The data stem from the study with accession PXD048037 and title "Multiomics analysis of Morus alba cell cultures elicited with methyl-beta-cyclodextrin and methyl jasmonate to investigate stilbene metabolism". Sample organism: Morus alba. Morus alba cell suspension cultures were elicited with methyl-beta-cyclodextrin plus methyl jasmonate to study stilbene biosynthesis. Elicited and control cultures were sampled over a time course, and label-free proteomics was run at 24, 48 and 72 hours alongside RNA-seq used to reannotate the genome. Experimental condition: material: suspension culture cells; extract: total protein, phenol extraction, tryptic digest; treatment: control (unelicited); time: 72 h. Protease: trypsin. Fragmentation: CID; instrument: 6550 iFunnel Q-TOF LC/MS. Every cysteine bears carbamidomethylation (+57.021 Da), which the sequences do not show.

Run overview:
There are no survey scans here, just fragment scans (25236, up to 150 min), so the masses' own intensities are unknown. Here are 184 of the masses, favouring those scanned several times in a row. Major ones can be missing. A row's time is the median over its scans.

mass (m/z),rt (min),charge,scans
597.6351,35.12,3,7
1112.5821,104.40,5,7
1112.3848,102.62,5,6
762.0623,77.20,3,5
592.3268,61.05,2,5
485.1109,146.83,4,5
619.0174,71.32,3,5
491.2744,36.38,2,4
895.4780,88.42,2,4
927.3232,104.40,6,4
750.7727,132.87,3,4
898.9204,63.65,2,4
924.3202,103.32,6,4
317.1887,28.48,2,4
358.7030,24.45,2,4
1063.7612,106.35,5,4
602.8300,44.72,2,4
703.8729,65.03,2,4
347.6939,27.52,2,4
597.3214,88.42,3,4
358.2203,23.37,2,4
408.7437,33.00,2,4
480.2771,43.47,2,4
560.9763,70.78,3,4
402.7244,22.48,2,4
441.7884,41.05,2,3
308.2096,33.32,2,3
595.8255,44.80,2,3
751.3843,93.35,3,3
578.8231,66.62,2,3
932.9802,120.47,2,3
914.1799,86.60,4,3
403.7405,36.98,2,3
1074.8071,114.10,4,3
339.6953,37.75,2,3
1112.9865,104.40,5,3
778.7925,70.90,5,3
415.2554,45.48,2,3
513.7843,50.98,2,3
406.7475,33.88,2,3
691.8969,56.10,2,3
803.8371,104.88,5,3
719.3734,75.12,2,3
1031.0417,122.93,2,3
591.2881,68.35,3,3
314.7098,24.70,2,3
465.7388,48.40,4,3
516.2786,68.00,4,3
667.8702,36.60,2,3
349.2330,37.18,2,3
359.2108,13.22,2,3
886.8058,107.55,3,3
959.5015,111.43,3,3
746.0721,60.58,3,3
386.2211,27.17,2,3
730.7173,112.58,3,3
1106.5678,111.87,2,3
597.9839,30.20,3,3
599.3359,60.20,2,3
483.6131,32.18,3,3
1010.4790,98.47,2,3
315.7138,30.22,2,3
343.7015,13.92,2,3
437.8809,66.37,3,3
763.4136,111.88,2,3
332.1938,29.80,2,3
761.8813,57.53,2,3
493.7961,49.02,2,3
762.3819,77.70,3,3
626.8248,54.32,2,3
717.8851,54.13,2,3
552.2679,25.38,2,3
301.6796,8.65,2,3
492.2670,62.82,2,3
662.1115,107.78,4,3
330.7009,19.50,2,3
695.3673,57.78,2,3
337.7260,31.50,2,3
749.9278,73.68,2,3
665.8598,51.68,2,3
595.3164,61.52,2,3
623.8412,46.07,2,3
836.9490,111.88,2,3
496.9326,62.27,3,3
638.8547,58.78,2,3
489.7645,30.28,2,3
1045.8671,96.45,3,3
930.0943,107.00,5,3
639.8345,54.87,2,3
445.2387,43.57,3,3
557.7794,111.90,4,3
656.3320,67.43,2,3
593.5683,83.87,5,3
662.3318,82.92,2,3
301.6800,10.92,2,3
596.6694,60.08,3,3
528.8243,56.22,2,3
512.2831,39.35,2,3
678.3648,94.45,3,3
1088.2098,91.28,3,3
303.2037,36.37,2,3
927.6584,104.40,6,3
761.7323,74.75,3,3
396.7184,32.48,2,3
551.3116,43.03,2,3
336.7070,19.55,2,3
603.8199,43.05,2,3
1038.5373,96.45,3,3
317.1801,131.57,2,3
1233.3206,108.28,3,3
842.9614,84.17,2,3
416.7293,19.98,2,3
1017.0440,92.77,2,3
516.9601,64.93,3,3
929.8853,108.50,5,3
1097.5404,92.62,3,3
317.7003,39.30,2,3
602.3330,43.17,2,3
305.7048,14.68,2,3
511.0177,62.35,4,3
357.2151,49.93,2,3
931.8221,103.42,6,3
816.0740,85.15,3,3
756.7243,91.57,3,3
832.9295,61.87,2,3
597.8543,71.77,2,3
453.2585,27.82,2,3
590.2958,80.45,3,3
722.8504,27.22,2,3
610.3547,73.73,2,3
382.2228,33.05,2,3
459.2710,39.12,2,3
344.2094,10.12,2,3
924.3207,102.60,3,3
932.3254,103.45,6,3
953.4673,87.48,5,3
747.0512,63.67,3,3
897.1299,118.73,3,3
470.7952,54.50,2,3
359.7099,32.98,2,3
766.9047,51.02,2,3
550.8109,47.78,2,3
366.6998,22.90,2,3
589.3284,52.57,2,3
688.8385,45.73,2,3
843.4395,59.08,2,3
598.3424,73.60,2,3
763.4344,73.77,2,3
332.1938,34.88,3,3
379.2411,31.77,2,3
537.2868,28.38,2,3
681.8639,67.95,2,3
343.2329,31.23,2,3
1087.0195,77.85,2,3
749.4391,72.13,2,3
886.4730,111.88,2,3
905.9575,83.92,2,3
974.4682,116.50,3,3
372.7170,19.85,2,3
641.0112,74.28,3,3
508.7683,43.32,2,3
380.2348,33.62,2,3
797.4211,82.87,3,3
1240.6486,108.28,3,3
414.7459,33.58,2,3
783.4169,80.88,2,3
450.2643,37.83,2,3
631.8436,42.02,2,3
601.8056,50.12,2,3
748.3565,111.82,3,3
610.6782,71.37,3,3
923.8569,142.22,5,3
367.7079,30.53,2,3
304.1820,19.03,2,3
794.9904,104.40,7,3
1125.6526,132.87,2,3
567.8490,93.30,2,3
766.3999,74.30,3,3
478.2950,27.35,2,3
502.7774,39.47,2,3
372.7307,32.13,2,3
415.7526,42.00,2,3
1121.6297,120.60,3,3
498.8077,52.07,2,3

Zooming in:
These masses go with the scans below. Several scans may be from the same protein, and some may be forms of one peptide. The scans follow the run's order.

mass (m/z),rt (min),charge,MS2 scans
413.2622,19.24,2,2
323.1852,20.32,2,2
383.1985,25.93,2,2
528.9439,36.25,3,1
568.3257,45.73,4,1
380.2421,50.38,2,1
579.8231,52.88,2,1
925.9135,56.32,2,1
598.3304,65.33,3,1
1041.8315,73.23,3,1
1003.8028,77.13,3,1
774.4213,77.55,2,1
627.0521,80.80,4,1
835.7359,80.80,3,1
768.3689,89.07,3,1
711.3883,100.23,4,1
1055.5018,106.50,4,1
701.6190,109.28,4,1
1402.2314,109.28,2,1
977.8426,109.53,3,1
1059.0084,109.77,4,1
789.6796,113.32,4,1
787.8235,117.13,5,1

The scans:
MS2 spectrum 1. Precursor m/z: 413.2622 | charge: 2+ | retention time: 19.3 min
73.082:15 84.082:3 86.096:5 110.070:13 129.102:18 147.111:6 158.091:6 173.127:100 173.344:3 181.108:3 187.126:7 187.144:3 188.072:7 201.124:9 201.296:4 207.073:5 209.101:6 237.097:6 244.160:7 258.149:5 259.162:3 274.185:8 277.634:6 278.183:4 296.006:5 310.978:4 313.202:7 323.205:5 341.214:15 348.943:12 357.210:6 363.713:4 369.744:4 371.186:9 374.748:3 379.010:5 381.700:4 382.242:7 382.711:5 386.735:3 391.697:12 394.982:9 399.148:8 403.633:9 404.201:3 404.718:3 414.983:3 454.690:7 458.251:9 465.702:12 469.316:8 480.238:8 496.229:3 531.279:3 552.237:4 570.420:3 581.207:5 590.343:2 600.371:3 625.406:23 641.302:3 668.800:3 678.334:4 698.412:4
Labelled peaks: 173.127 -> a(2), 625.406 -> y(6), 129.102 -> y(1)-H2O, 341.214 -> y(3), 201.124 -> b(2), 469.316 -> y(4), 244.160 -> y(2), 382.242 -> GVKP internal, 313.202 -> y(6)++, 147.111 -> y(1), 357.210 -> b(4), 323.205 -> y(3)-H2O, 86.096 -> imm L/I, 258.149 -> b(3), 369.744 -> y(7)++
Rank 1: SIGVKPPK (99%)
Source protein: Cell division cycle protein 48-like protein (L484_024355, W9RWY6, Morus notabilis)

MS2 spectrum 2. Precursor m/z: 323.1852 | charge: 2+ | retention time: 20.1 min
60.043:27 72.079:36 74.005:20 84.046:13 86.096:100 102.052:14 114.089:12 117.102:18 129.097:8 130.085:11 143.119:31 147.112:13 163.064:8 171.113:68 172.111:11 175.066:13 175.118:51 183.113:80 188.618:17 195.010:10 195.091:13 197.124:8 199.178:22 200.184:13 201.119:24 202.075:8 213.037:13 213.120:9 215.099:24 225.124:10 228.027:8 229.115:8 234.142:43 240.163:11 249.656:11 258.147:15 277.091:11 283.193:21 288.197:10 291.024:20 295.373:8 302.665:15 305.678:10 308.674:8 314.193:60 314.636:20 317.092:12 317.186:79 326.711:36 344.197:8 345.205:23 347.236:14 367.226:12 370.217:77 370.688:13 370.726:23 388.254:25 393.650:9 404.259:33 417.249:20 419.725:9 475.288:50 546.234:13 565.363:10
Labelled peaks: none made
Rank 1: no confident match

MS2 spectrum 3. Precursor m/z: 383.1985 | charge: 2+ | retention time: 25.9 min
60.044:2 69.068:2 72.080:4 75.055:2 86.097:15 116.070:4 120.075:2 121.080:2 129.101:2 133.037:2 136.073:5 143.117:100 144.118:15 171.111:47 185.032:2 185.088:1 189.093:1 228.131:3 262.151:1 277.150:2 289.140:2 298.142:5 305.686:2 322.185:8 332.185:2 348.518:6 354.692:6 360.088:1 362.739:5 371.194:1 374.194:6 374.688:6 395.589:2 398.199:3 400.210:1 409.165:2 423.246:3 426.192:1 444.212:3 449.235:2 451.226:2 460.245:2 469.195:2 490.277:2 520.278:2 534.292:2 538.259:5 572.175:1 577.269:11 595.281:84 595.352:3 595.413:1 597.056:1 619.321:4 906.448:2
Labelled peaks: 143.117 -> a(2), 595.281 -> y(5), 171.111 -> b(2), 144.118 -> a(2) isotope, 86.097 -> imm L/I, 577.269 -> y(5)-H2O, 322.185 -> y(2), 374.688 -> prec-NH3++, 374.194 -> prec-H2O++, 538.259 -> y(4), 298.142 -> y(5)++, 444.212 -> b(5), 228.131 -> b(3), 451.226 -> y(3), 60.044 -> imm S, 289.140 -> y(5)-H2O++, 426.192 -> b(5)-H2O
Rank 1: GIGSEFR (90%)
Source protein: a variant or close relative of Cell division cycle protein 48-like protein (L484_024355, W9RWY6, Morus notabilis)

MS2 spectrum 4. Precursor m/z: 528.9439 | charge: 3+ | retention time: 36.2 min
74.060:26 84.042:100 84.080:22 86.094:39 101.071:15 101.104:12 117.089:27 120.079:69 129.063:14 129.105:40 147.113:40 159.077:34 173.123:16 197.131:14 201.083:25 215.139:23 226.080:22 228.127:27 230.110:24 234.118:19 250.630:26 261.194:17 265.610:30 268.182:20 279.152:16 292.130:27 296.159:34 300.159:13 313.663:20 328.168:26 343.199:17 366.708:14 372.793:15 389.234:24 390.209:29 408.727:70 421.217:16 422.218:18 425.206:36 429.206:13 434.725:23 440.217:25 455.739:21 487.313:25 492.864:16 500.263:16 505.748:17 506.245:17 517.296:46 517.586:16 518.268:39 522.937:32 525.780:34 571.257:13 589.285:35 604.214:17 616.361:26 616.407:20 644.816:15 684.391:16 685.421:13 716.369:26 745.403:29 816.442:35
Labelled peaks: 120.079 -> imm F, 86.094 -> imm L/I, 518.268 -> y(4), 522.937 -> prec-H2O+++, 390.209 -> y(3), 250.630 -> y(4)-H2O++, 74.060 -> imm T, 84.080 -> imm K-NH3, 422.218 -> y(7)-NH3++, 500.263 -> y(4)-H2O, 101.071 -> imm Q, 366.708 -> y(6)++
Rank 1: KYQSFAQTLQQSR (90%)
Source protein: a variant or close relative of Cell division cycle protein 48-like protein (L484_024355, W9RWY6, Morus notabilis)

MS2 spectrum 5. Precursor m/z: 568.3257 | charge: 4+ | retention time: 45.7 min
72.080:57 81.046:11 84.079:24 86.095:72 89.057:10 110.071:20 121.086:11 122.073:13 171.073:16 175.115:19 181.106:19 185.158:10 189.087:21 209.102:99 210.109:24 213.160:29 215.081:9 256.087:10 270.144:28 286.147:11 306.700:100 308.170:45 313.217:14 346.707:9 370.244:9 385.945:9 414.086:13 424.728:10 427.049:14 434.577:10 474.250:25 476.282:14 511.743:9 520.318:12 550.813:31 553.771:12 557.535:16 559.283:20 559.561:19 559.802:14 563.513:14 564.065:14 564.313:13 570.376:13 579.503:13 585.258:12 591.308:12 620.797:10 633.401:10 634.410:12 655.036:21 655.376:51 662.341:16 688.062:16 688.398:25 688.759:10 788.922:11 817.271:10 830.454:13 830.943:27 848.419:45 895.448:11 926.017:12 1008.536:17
Labelled peaks: 306.700 -> y(5)++, 209.102 -> b(2), 86.095 -> imm L/I, 72.080 -> imm V, 308.170 -> b(3), 688.398 -> y(19)+++ isotope, 655.036 -> y(18)+++, 110.071 -> imm H, 175.115 -> y(1), 181.106 -> a(2), 688.062 -> y(19)+++, 564.065 -> prec-NH3++++, 564.313 -> prec-NH3++++ isotope, 520.318 -> b(5), 633.401 -> b(6)
Rank 1: AHVIVIGATNRPNSIDPALRR (90%)
Source protein: Cell division cycle protein 48-like protein (L484_024355, W9RWY6, Morus notabilis)

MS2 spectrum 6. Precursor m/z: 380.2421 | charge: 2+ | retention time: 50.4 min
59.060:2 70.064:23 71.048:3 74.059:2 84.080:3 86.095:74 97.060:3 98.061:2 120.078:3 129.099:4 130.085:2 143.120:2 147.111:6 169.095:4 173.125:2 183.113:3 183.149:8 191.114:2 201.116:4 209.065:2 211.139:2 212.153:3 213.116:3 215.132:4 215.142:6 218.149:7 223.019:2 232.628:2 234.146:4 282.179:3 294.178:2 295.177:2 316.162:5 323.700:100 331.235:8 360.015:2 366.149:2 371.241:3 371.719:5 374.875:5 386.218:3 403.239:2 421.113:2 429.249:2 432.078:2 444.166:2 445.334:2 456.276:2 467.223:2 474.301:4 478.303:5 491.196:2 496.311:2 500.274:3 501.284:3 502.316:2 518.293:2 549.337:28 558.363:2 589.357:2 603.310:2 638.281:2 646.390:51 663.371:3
Labelled peaks: 86.095 -> imm L/I, 549.337 -> y(5), 70.064 -> imm P, 331.235 -> y(3), 183.149 -> a(2), 218.149 -> y(2), 147.111 -> y(1), 478.303 -> y(4), 84.080 -> imm K-NH3, 282.179 -> b(3), 371.241 -> prec-H2O++, 429.249 -> b(4), 130.085 -> y(1)-NH3
Rank 1: PLAFLAK (65%) / none of these (35%)

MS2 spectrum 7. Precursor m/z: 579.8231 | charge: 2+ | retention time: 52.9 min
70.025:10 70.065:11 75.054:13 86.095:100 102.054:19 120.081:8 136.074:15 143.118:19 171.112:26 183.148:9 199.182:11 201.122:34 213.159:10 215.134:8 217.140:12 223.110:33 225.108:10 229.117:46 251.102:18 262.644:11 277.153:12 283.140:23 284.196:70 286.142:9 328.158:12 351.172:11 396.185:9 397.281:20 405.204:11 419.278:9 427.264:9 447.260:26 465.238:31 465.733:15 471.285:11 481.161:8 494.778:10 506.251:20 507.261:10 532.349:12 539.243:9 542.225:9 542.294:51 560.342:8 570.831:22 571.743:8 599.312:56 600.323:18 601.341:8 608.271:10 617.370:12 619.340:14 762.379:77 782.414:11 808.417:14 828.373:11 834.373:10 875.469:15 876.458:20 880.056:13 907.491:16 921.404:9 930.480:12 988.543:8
Labelled peaks: 86.095 -> imm L/I, 762.379 -> y(8), 284.196 -> b(3), 599.312 -> y(7), 542.294 -> y(6), 171.112 -> b(2), 447.260 -> LLYG internal, 570.831 -> prec-H2O++, 397.281 -> b(4), 143.118 -> a(2), 875.469 -> y(9), 136.074 -> imm Y, 532.349 -> a(5), 277.153 -> LY internal, 617.370 -> b(6), 262.644 -> y(6)-H2O++, 70.065 -> imm P, 494.778 -> y(10)++, 396.185 -> PPGSG internal, 988.543 -> y(10), 560.342 -> b(5)
Rank 1: GILLYGPPGSGK (90%)
Source protein: Cell division cycle protein 48-like protein (L484_024355, W9RWY6, Morus notabilis)

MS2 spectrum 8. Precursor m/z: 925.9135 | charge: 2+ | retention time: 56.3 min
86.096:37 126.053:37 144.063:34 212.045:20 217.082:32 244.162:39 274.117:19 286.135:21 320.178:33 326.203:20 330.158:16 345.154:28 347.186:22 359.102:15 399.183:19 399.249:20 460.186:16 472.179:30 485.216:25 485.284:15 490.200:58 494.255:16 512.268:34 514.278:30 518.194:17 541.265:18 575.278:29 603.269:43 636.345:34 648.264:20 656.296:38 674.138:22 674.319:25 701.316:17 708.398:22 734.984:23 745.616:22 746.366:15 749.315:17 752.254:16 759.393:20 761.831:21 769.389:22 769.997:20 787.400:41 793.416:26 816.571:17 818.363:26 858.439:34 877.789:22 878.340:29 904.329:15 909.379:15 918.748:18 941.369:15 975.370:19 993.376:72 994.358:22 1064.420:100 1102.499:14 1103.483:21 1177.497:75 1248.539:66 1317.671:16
Labelled peaks: none made
Rank 1: no peptide assigned

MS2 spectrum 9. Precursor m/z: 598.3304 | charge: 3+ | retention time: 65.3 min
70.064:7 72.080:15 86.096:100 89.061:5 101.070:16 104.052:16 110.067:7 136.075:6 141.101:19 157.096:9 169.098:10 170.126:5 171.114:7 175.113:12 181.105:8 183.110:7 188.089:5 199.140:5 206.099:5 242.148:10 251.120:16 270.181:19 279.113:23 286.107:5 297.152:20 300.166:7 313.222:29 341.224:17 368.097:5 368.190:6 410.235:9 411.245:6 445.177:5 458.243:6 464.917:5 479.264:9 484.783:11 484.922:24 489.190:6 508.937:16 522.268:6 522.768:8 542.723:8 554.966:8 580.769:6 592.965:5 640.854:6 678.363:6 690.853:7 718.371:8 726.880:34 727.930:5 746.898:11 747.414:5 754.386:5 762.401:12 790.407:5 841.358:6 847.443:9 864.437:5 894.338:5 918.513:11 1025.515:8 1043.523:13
Labelled peaks: 86.096 -> imm L/I, 726.880 -> y(13)++, 313.222 -> a(4), 270.181 -> b(3), 341.224 -> b(4), 101.070 -> imm Q, 72.080 -> imm V, 1043.523 -> y(9), 762.401 -> y(14)++, 242.148 -> GIA internal, 157.096 -> b(2), 847.443 -> y(16)++, 522.768 -> y(9)++ isotope, 1025.515 -> y(9)-H2O, 718.371 -> y(13)-NH3++, 70.064 -> imm P, 678.363 -> y(12)++, 522.268 -> y(9)++, 368.190 -> APAQ internal
Rank 1: VGIAPAQIPTSFGHELR (90%)
Source protein: Transcription elongation factor SPT4 homolog (L484_023056, W9SAI3, Morus notabilis)

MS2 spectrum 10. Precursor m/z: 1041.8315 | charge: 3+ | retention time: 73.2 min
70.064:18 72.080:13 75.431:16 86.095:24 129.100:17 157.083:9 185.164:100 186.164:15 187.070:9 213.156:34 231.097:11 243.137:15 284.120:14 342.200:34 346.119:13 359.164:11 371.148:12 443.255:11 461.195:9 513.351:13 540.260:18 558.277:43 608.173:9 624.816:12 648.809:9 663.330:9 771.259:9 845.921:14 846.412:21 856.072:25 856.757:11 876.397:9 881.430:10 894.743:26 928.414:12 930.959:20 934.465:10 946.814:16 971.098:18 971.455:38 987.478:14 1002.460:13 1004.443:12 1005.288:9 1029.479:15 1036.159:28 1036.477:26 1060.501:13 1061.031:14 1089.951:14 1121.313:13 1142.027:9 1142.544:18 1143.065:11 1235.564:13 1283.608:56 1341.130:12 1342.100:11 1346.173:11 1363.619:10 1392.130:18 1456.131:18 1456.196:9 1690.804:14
Labelled peaks: 185.164 -> a(2), 1283.608 -> y(22)++, 558.277 -> b(5), 971.455 -> y(8)-NH3, 342.200 -> b(3), 213.156 -> b(2), 1036.159 -> prec-NH3+++, 86.095 -> imm L/I, 930.959 -> y(16)++, 70.064 -> imm P, 1456.131 -> y(25)++, 540.260 -> b(5)-H2O, 845.921 -> y(14)++, 1690.804 -> y(14), 1060.501 -> y(18)++, 72.080 -> imm V, 513.351 -> y(4), 1341.130 -> y(23)++, 624.816 -> y(10)++, 1004.443 -> b(9), 231.097 -> ET internal, 443.255 -> b(4), 881.430 -> y(15)++, 1142.027 -> y(19)++, 187.070 -> GE internal
Rank 1: VIETDPGEYCVVAPDTELFCEGEPIKR (90%)
Source protein: a variant or close relative of Cell division cycle protein 48-like protein (L484_024355, W9RWY6, Morus notabilis)

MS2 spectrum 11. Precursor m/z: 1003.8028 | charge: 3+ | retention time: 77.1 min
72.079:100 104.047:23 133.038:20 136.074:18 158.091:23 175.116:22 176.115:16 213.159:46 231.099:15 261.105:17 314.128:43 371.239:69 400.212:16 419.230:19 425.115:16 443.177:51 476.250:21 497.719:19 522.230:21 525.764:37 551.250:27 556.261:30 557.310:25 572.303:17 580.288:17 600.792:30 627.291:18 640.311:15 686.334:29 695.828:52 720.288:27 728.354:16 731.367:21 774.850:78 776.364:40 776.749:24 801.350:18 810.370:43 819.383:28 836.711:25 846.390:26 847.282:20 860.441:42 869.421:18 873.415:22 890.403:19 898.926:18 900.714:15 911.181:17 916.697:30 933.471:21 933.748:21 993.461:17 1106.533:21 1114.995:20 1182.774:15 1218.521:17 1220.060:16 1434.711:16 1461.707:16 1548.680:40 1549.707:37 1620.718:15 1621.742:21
Labelled peaks: 72.079 -> imm V, 774.850 -> y(13)++, 371.239 -> y(3), 443.177 -> PDTE internal, 213.159 -> b(2), 810.370 -> y(14)++, 1548.680 -> y(13), 556.261 -> PDTEI internal, 686.334 -> y(6), 846.390 -> y(7), 557.310 -> y(5), 158.091 -> y(1)-NH3, 175.116 -> y(1), 1106.533 -> y(9), 136.074 -> imm Y, 869.421 -> b(8), 572.303 -> b(5), 993.461 -> y(8), 1461.707 -> b(13)
Rank 1: VIETEPAEYCVVAPDTEIFCEGEPVR (90%)
Source protein: Cell division cycle protein 48-like protein (L484_024355, W9RWY6, Morus notabilis)

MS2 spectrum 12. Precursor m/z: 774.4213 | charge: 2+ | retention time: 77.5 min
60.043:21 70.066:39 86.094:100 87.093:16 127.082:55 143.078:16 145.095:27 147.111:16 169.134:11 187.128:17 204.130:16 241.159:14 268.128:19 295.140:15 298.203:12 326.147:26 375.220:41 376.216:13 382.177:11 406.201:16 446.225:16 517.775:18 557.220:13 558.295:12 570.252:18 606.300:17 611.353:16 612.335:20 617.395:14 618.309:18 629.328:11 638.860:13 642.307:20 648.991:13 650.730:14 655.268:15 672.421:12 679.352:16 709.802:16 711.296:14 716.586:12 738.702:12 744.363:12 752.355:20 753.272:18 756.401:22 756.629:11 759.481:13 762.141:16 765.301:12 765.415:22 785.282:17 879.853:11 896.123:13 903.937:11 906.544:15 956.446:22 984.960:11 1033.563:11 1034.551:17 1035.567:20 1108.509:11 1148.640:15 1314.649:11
Labelled peaks: 86.094 -> imm L/I, 375.220 -> y(3), 70.066 -> imm P, 765.415 -> prec-H2O++, 60.043 -> imm S, 1035.567 -> y(9), 642.307 -> b(7), 147.111 -> y(1), 1148.640 -> y(10), 906.544 -> y(8), 295.140 -> b(4)-H2O, 672.421 -> y(6), 382.177 -> b(5)-H2O
Rank 1: GPGTSIEFSLAIVEK (90%)
Source protein: DJ-1/PfpI domain-containing protein (L484_018673, W9S9W0, Morus notabilis)

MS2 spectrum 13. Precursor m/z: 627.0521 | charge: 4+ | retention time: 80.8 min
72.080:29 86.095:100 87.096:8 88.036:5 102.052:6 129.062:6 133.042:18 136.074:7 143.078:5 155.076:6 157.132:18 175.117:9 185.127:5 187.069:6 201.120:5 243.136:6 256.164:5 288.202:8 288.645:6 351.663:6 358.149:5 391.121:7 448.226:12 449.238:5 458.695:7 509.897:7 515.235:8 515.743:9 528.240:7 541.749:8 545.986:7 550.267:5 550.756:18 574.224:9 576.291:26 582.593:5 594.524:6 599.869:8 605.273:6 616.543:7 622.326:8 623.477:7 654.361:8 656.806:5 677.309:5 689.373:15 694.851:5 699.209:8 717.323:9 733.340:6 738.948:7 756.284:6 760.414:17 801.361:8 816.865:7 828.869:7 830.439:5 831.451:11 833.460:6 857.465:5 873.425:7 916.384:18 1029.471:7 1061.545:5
Labelled peaks: 86.095 -> imm L/I, 72.080 -> imm V, 576.291 -> y(4), 916.384 -> b(9), 133.042 -> imm C(cam), 157.132 -> LA-CO internal, 550.756 -> b(11)++, 760.414 -> y(6), 689.373 -> y(5), 448.226 -> y(3), 831.451 -> y(7), 175.117 -> y(1), 574.224 -> b(5), 515.235 -> b(10)++, 288.202 -> y(2), 541.749 -> b(11)-H2O++, 801.361 -> b(8), 136.074 -> imm Y, 458.695 -> b(9)++, 828.869 -> b(16)-H2O++, 1029.471 -> b(10), 187.069 -> AD internal, 288.645 -> y(4)++, 1061.545 -> y(9), 358.149 -> HGY internal, 256.164 -> LAA internal, 185.127 -> LA internal
Rank 1: DTHGYVGADLAALCTEAALQCIR (99%)
Source protein: Cell division cycle protein 48-like protein (L484_024355, W9RWY6, Morus notabilis)

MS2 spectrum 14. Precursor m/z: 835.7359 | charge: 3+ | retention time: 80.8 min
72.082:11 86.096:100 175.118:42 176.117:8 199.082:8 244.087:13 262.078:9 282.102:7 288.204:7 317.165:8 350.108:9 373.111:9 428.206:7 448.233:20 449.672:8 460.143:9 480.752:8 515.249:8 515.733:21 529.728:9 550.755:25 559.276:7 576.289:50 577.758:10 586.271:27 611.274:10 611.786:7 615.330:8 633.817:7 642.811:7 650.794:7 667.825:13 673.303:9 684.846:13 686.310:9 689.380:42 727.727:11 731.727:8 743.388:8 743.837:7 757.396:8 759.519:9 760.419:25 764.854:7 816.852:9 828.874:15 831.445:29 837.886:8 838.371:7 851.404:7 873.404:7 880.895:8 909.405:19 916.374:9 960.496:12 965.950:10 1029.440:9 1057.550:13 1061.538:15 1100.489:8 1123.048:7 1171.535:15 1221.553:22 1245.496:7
Same neutral mass as scan 13, at another charge and at about the same time. Shared peaks include that scan's y(1), y(2), y(3), y(4), y(5), y(6), y(7) and y(9).
Labelled peaks: 86.096 -> imm L/I, 576.289 -> y(4), 689.380 -> y(5), 175.118 -> y(1), 831.445 -> y(7), 586.271 -> b(12)++, 550.755 -> b(11)++, 760.419 -> y(6), 1221.553 -> y(10), 448.233 -> y(3), 1171.535 -> b(12), 828.874 -> b(16)-H2O++, 1061.538 -> y(9), 667.825 -> y(11)++, 960.496 -> y(8), 72.082 -> imm V, 673.303 -> b(6), 916.374 -> b(9), 480.752 -> y(8)++, 837.886 -> b(16)++, 743.388 -> y(6)-NH3, 1100.489 -> b(11), 288.204 -> y(2), 642.811 -> b(13)++, 633.817 -> b(13)-H2O++, 559.276 -> y(4)-NH3, 873.404 -> b(17)++
Rank 1: DTHGYVGADLAALCTEAALQCIR (99%)
Source protein: Cell division cycle protein 48-like protein (L484_024355, W9RWY6, Morus notabilis)

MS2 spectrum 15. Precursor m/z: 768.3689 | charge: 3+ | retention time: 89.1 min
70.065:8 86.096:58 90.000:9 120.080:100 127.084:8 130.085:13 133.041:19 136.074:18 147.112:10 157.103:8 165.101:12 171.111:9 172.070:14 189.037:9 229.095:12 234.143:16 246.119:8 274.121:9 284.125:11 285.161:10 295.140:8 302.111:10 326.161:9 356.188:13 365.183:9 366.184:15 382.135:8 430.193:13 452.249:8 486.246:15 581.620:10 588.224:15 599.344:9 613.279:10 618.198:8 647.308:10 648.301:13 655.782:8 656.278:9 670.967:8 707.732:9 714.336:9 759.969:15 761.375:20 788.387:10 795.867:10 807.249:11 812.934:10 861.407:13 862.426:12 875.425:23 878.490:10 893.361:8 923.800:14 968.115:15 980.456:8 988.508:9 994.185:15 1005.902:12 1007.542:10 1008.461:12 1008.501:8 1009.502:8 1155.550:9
Labelled peaks: 120.080 -> imm F, 86.096 -> imm L/I, 875.425 -> y(8), 761.375 -> y(7), 133.041 -> imm C(cam), 234.143 -> y(2), 486.246 -> y(9)-NH3++, 172.070 -> NG internal, 130.085 -> y(1)-NH3, 648.301 -> y(11)++, 861.407 -> b(9), 356.188 -> b(4), 1008.461 -> b(10), 147.112 -> y(1), 274.121 -> CI internal, 1155.550 -> b(11), 714.336 -> b(8), 365.183 -> y(3), 988.508 -> y(9), 171.111 -> b(2), 295.140 -> FF internal, 70.065 -> imm P
Rank 1: AVANETGAFFFCINGPEIMSK (99%)
Source protein: Cell division cycle protein 48-like protein (L484_024355, W9RWY6, Morus notabilis)

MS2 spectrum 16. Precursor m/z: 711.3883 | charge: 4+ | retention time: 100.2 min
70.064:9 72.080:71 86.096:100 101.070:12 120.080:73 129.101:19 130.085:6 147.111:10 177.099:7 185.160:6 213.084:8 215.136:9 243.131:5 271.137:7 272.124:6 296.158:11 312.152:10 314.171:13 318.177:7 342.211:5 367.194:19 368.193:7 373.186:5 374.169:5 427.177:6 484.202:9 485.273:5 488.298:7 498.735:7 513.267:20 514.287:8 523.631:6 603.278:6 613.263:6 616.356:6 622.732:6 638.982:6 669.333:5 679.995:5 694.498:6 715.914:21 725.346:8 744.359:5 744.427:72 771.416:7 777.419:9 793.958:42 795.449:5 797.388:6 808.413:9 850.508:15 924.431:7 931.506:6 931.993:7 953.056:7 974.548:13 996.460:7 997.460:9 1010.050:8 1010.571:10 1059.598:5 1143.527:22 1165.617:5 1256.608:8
Labelled peaks: none made
Rank 1: unknown

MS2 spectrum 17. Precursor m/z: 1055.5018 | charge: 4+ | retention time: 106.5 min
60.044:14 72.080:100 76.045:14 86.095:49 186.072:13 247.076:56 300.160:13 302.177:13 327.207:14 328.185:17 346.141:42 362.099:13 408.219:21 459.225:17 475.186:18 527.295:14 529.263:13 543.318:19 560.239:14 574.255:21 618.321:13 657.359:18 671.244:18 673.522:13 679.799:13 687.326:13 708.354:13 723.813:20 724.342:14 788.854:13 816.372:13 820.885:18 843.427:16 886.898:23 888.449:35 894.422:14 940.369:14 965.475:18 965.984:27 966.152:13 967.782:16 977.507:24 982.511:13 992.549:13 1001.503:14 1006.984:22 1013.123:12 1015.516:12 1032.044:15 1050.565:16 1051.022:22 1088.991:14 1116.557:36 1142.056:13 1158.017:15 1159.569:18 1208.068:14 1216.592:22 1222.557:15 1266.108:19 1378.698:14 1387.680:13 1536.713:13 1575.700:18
Labelled peaks: 72.080 -> imm V, 247.076 -> b(2), 86.095 -> imm L/I, 346.141 -> b(3), 888.449 -> y(9), 965.984 -> y(18)++ isotope, 1216.592 -> y(23)++, 574.255 -> b(5), 543.318 -> y(5), 657.359 -> y(6), 965.475 -> y(18)++, 1159.569 -> y(22)++, 1575.700 -> b(14), 459.225 -> b(4), 328.185 -> DVI internal, 1208.068 -> y(23)-NH3++, 60.044 -> imm S, 816.372 -> b(7), 687.326 -> b(6)
Rank 1: MDVIDLEDDTIDAEVLNSMAVTNEHFQTALGSSNPSALR (90%)
Source protein: a variant or close relative of Cell division cycle protein 48-like protein (L484_024355, W9RWY6, Morus notabilis)

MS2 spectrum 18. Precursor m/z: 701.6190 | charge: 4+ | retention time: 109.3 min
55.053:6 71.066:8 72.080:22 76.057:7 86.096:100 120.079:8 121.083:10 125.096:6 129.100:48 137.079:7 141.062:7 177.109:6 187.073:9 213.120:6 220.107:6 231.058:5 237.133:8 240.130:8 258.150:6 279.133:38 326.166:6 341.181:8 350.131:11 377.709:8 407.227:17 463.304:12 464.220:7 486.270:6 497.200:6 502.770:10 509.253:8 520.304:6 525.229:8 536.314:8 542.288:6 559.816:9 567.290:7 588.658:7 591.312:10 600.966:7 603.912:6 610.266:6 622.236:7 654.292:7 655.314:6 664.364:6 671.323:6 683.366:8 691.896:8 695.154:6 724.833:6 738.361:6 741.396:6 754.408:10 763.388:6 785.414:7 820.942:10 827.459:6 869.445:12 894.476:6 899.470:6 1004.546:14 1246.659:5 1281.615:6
Labelled peaks: 86.096 -> imm L/I, 279.133 -> y(2), 72.080 -> imm V, 407.227 -> y(3), 1004.546 -> b(9), 463.304 -> b(4), 869.445 -> y(7), 350.131 -> DAY internal, 502.770 -> b(9)++, 754.408 -> y(6), 237.133 -> b(2), 120.079 -> imm F, 683.366 -> y(5), 377.709 -> y(6)++, 894.476 -> b(17)++, 497.200 -> FDAY internal, 520.304 -> y(4), 231.058 -> DD internal, 1246.659 -> b(11)
Rank 1: VHILPIDDTIEGVTGNLFDAYLKPY (90%)
Source protein: Cell division cycle protein 48-like protein (L484_024355, W9RWY6, Morus notabilis)

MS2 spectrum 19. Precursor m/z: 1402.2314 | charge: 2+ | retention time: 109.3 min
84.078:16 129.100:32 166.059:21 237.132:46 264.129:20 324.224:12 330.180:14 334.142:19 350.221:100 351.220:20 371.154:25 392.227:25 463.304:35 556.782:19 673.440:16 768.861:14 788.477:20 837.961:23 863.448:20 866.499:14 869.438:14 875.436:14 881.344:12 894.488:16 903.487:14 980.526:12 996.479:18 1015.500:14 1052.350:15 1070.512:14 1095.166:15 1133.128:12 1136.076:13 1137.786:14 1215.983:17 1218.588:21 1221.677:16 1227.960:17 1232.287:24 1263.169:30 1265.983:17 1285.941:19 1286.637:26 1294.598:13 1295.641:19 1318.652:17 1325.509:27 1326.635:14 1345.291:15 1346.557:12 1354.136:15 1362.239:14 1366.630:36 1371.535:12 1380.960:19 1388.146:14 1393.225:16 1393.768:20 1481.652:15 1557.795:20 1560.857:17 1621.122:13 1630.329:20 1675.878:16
The same neutral mass as scan 18, at another charge and at about the same time. The peaks in common include that scan's b(2), b(4), b(17)++ and y(7).
Labelled peaks: 350.221 -> b(3), 237.132 -> b(2), 463.304 -> b(4), 1263.169 -> b(23)++, 1557.795 -> y(14), 788.477 -> b(7), 334.142 -> FDA internal, 1560.857 -> b(15), 673.440 -> b(6), 1393.225 -> prec-H2O++, 894.488 -> b(17)++, 869.438 -> y(7), 903.487 -> b(8)
Rank 1: VHILPIDDTIEGVTGNLFDAYLKPY (85%) / none of these (15%)
Source protein: Cell division cycle protein 48-like protein (L484_024355, W9RWY6, Morus notabilis)

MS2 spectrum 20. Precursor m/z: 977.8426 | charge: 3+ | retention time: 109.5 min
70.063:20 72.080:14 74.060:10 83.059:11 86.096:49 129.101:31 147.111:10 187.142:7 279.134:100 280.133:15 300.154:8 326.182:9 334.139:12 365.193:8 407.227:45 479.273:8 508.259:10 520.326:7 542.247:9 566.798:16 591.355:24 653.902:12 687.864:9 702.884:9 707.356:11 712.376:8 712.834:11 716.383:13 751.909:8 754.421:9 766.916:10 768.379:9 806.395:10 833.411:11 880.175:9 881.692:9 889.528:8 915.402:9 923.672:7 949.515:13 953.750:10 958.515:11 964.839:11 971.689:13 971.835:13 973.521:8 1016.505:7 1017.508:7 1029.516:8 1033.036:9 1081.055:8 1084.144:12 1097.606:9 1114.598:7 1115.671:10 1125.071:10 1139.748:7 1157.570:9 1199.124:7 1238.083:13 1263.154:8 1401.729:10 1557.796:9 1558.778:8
Compared with scan 19, this peptide measures about 128.06 Da heavier. The peaks in common include scan 19's y(14). Moved by the same mass, divided by the ion's charge: that scan's b(2) to 365.193 (b(3) here), b(4) to 591.355 (b(5) here), b(17)++ to 958.515 (b(18)++ here).
Labelled peaks: 279.134 -> y(2), 86.096 -> imm L/I, 407.227 -> y(3), 591.355 -> b(5), 70.063 -> imm P, 566.798 -> b(10)++, 72.080 -> imm V, 971.835 -> prec-H2O+++, 949.515 -> b(18)-H2O++, 716.383 -> b(13)++, 334.139 -> FDA internal, 958.515 -> b(18)++, 1401.729 -> y(12), 1125.071 -> b(21)++, 74.060 -> imm T, 687.864 -> b(12)++, 1557.796 -> y(14), 754.421 -> y(6), 542.247 -> PIDDT internal, 365.193 -> b(3), 1263.154 -> b(23)++, 300.154 -> IEG internal, 1081.055 -> b(20)-NH3++, 1114.598 -> b(10)-H2O, 1017.508 -> y(8) isotope, 1016.505 -> y(8)
Rank 1: QVHILPIDDTIEGVTGNLFDAYLKPY (90%)
Source protein: a variant or close relative of Cell division cycle protein 48-like protein (L484_024355, W9RWY6, Morus notabilis)

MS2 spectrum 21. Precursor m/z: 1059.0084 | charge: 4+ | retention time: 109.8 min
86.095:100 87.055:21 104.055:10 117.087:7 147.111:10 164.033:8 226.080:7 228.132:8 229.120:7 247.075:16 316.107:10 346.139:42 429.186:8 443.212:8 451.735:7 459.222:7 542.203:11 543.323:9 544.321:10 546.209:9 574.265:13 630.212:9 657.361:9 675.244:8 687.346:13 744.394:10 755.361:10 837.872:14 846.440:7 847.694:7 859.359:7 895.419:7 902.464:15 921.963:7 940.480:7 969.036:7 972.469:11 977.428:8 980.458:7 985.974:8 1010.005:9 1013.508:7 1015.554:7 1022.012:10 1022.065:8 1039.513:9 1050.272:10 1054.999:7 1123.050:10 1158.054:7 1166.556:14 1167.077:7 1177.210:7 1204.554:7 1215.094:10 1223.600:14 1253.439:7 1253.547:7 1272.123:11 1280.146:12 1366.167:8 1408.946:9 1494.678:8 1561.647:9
Labelled peaks: 86.095 -> imm L/I, 346.139 -> b(3), 87.055 -> imm N, 247.075 -> b(2), 902.464 -> y(9), 1223.600 -> y(23)++, 1166.556 -> y(22)++, 687.346 -> b(6), 574.265 -> b(5), 1280.146 -> y(24)++, 972.469 -> y(18)++, 744.394 -> y(7), 104.055 -> imm M, 1123.050 -> y(21)++, 1022.012 -> y(19)++, 1215.094 -> y(23)-NH3++, 657.361 -> y(6), 1561.647 -> b(14), 543.323 -> y(5), 443.212 -> DVID internal, 228.132 -> LN internal, 1013.508 -> y(19)-NH3++, 1158.054 -> y(22)-NH3++, 459.222 -> b(4), 1015.554 -> y(10), 451.735 -> y(9)++, 921.963 -> y(17)++
Rank 1: MDVIDLEDDSIDAEILNSMAVTNEHFQTALGTSNPSALR (90%)
Source protein: Cell division cycle protein 48-like protein (L484_024355, W9RWY6, Morus notabilis)

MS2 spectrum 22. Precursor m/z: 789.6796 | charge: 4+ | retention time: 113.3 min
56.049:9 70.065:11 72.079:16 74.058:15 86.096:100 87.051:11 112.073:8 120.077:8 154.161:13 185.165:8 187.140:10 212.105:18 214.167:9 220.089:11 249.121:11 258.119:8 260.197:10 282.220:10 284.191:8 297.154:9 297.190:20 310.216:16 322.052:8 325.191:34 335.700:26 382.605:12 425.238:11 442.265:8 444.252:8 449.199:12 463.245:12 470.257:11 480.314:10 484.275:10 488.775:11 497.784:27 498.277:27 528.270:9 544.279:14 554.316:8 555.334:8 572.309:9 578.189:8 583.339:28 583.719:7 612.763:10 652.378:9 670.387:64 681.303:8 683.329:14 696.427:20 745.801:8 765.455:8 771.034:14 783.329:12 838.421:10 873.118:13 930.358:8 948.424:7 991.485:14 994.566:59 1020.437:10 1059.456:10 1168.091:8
Labelled peaks: 86.096 -> imm L/I, 670.387 -> y(7), 994.566 -> y(11), 583.339 -> b(6), 497.784 -> y(11)++, 335.700 -> y(7)++, 696.427 -> b(7), 72.079 -> imm V, 449.199 -> SVFD internal, 470.257 -> b(5), 70.065 -> imm P, 260.197 -> y(2), 652.378 -> y(14)-H2O++, 297.154 -> PGAA internal, 185.165 -> a(2), 442.265 -> a(5), 765.455 -> b(8)-H2O, 284.191 -> b(3)
Rank 1: IVADALISDCSQSVFDLITLPGGIPGAANLK (60%) / none of these (40%)
Source protein: DJ-1/PfpI domain-containing protein (L484_018673, W9S9W0, Morus notabilis), if the peptide is right

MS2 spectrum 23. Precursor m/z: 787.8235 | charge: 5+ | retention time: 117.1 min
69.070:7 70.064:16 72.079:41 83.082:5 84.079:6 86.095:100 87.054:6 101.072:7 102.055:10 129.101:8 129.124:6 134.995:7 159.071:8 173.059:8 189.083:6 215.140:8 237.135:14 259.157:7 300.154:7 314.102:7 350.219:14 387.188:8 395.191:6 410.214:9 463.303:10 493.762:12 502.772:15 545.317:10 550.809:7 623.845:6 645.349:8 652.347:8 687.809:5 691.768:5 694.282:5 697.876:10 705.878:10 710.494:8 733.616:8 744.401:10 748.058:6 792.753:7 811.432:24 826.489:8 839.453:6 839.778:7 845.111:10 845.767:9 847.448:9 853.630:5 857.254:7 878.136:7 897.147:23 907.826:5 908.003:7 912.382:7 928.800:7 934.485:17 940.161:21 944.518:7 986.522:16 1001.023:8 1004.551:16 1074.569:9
Relative to scan 19, the neutral mass is about 1131.63 Da heavier. The peaks in common include that scan's b(2), b(3) and b(4).
Labelled peaks: 86.095 -> imm L/I, 72.079 -> imm V, 811.432 -> y(20)+++, 897.147 -> y(23)+++, 940.161 -> y(24)+++, 70.064 -> imm P, 1004.551 -> b(9), 986.522 -> b(9)-H2O, 502.772 -> b(9)++, 350.219 -> b(3), 237.135 -> b(2), 493.762 -> b(9)-H2O++, 463.303 -> b(4), 845.111 -> y(21)+++, 102.055 -> imm E, 705.878 -> y(11)++, 1074.569 -> y(17)++, 215.140 -> TI internal, 1001.023 -> y(16)++, 652.347 -> b(12)++, 387.188 -> EGVT internal, 300.154 -> IEG internal, 908.003 -> y(14)++, 878.136 -> y(22)+++, 623.845 -> b(11)++, 87.054 -> imm N
Rank 1: VHILPIDDTIEGVTGNLFDAYLKPYFLEAYRPVR (90%)
Source protein: Cell division cycle protein 48-like protein (L484_024355, W9RWY6, Morus notabilis)

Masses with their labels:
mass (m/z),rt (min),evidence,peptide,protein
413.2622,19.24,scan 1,SIGVKPPK,Cell division cycle protein 48-like protein (W9RWY6)
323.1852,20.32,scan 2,unassigned,-
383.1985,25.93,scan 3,GIGSEFR,a variant or close relative of Cell division cycle protein 48-like protein (W9RWY6)
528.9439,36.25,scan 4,KYQSFAQTLQQSR,a variant or close relative of Cell division cycle protein 48-like protein (W9RWY6)
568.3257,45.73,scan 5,AHVIVIGATNRPNSIDPALRR,Cell division cycle protein 48-like protein (W9RWY6)
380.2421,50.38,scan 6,PLAFLAK (uncertain),-
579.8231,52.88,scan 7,GILLYGPPGSGK,Cell division cycle protein 48-like protein (W9RWY6)
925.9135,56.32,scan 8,unassigned,-
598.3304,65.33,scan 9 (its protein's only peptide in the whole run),VGIAPAQIPTSFGHELR,Transcription elongation factor SPT4 homolog (W9SAI3) (rests on one peptide)
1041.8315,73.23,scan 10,VIETDPGEYCVVAPDTELFCEGEPIKR,a variant or close relative of Cell division cycle protein 48-like protein (W9RWY6)
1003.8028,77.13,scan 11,VIETEPAEYCVVAPDTEIFCEGEPVR,Cell division cycle protein 48-like protein (W9RWY6)
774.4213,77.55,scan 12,GPGTSIEFSLAIVEK,DJ-1/PfpI domain-containing protein (W9S9W0)
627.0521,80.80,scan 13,DTHGYVGADLAALCTEAALQCIR,Cell division cycle protein 48-like protein (W9RWY6)
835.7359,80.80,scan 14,DTHGYVGADLAALCTEAALQCIR,Cell division cycle protein 48-like protein (W9RWY6)
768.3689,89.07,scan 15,AVANETGAFFFCINGPEIMSK,Cell division cycle protein 48-like protein (W9RWY6)
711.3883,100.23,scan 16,unassigned,-
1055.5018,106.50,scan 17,MDVIDLEDDTIDAEVLNSMAVTNEHFQTALGSSNPSALR,a variant or close relative of Cell division cycle protein 48-like protein (W9RWY6)
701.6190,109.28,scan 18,VHILPIDDTIEGVTGNLFDAYLKPY,Cell division cycle protein 48-like protein (W9RWY6)
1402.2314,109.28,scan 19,VHILPIDDTIEGVTGNLFDAYLKPY,Cell division cycle protein 48-like protein (W9RWY6)
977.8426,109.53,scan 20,QVHILPIDDTIEGVTGNLFDAYLKPY,a variant or close relative of Cell division cycle protein 48-like protein (W9RWY6)
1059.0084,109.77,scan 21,MDVIDLEDDSIDAEILNSMAVTNEHFQTALGTSNPSALR,Cell division cycle protein 48-like protein (W9RWY6)
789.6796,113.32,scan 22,IVADALISDCSQSVFDLITLPGGIPGAANLK (uncertain),"DJ-1/PfpI domain-containing protein (W9S9W0), if the peptide is right"
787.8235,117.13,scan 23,VHILPIDDTIEGVTGNLFDAYLKPYFLEAYRPVR,Cell division cycle protein 48-like protein (W9RWY6)

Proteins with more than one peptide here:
- Scans 1, 3, 4, 5, 7, 10, 11, 13, 14, 15, 17, 18, 19, 20, 21 and 23: 14 peptides of Cell division cycle protein 48-like protein (L484_024355, W9RWY6, Morus notabilis) or of its close relatives.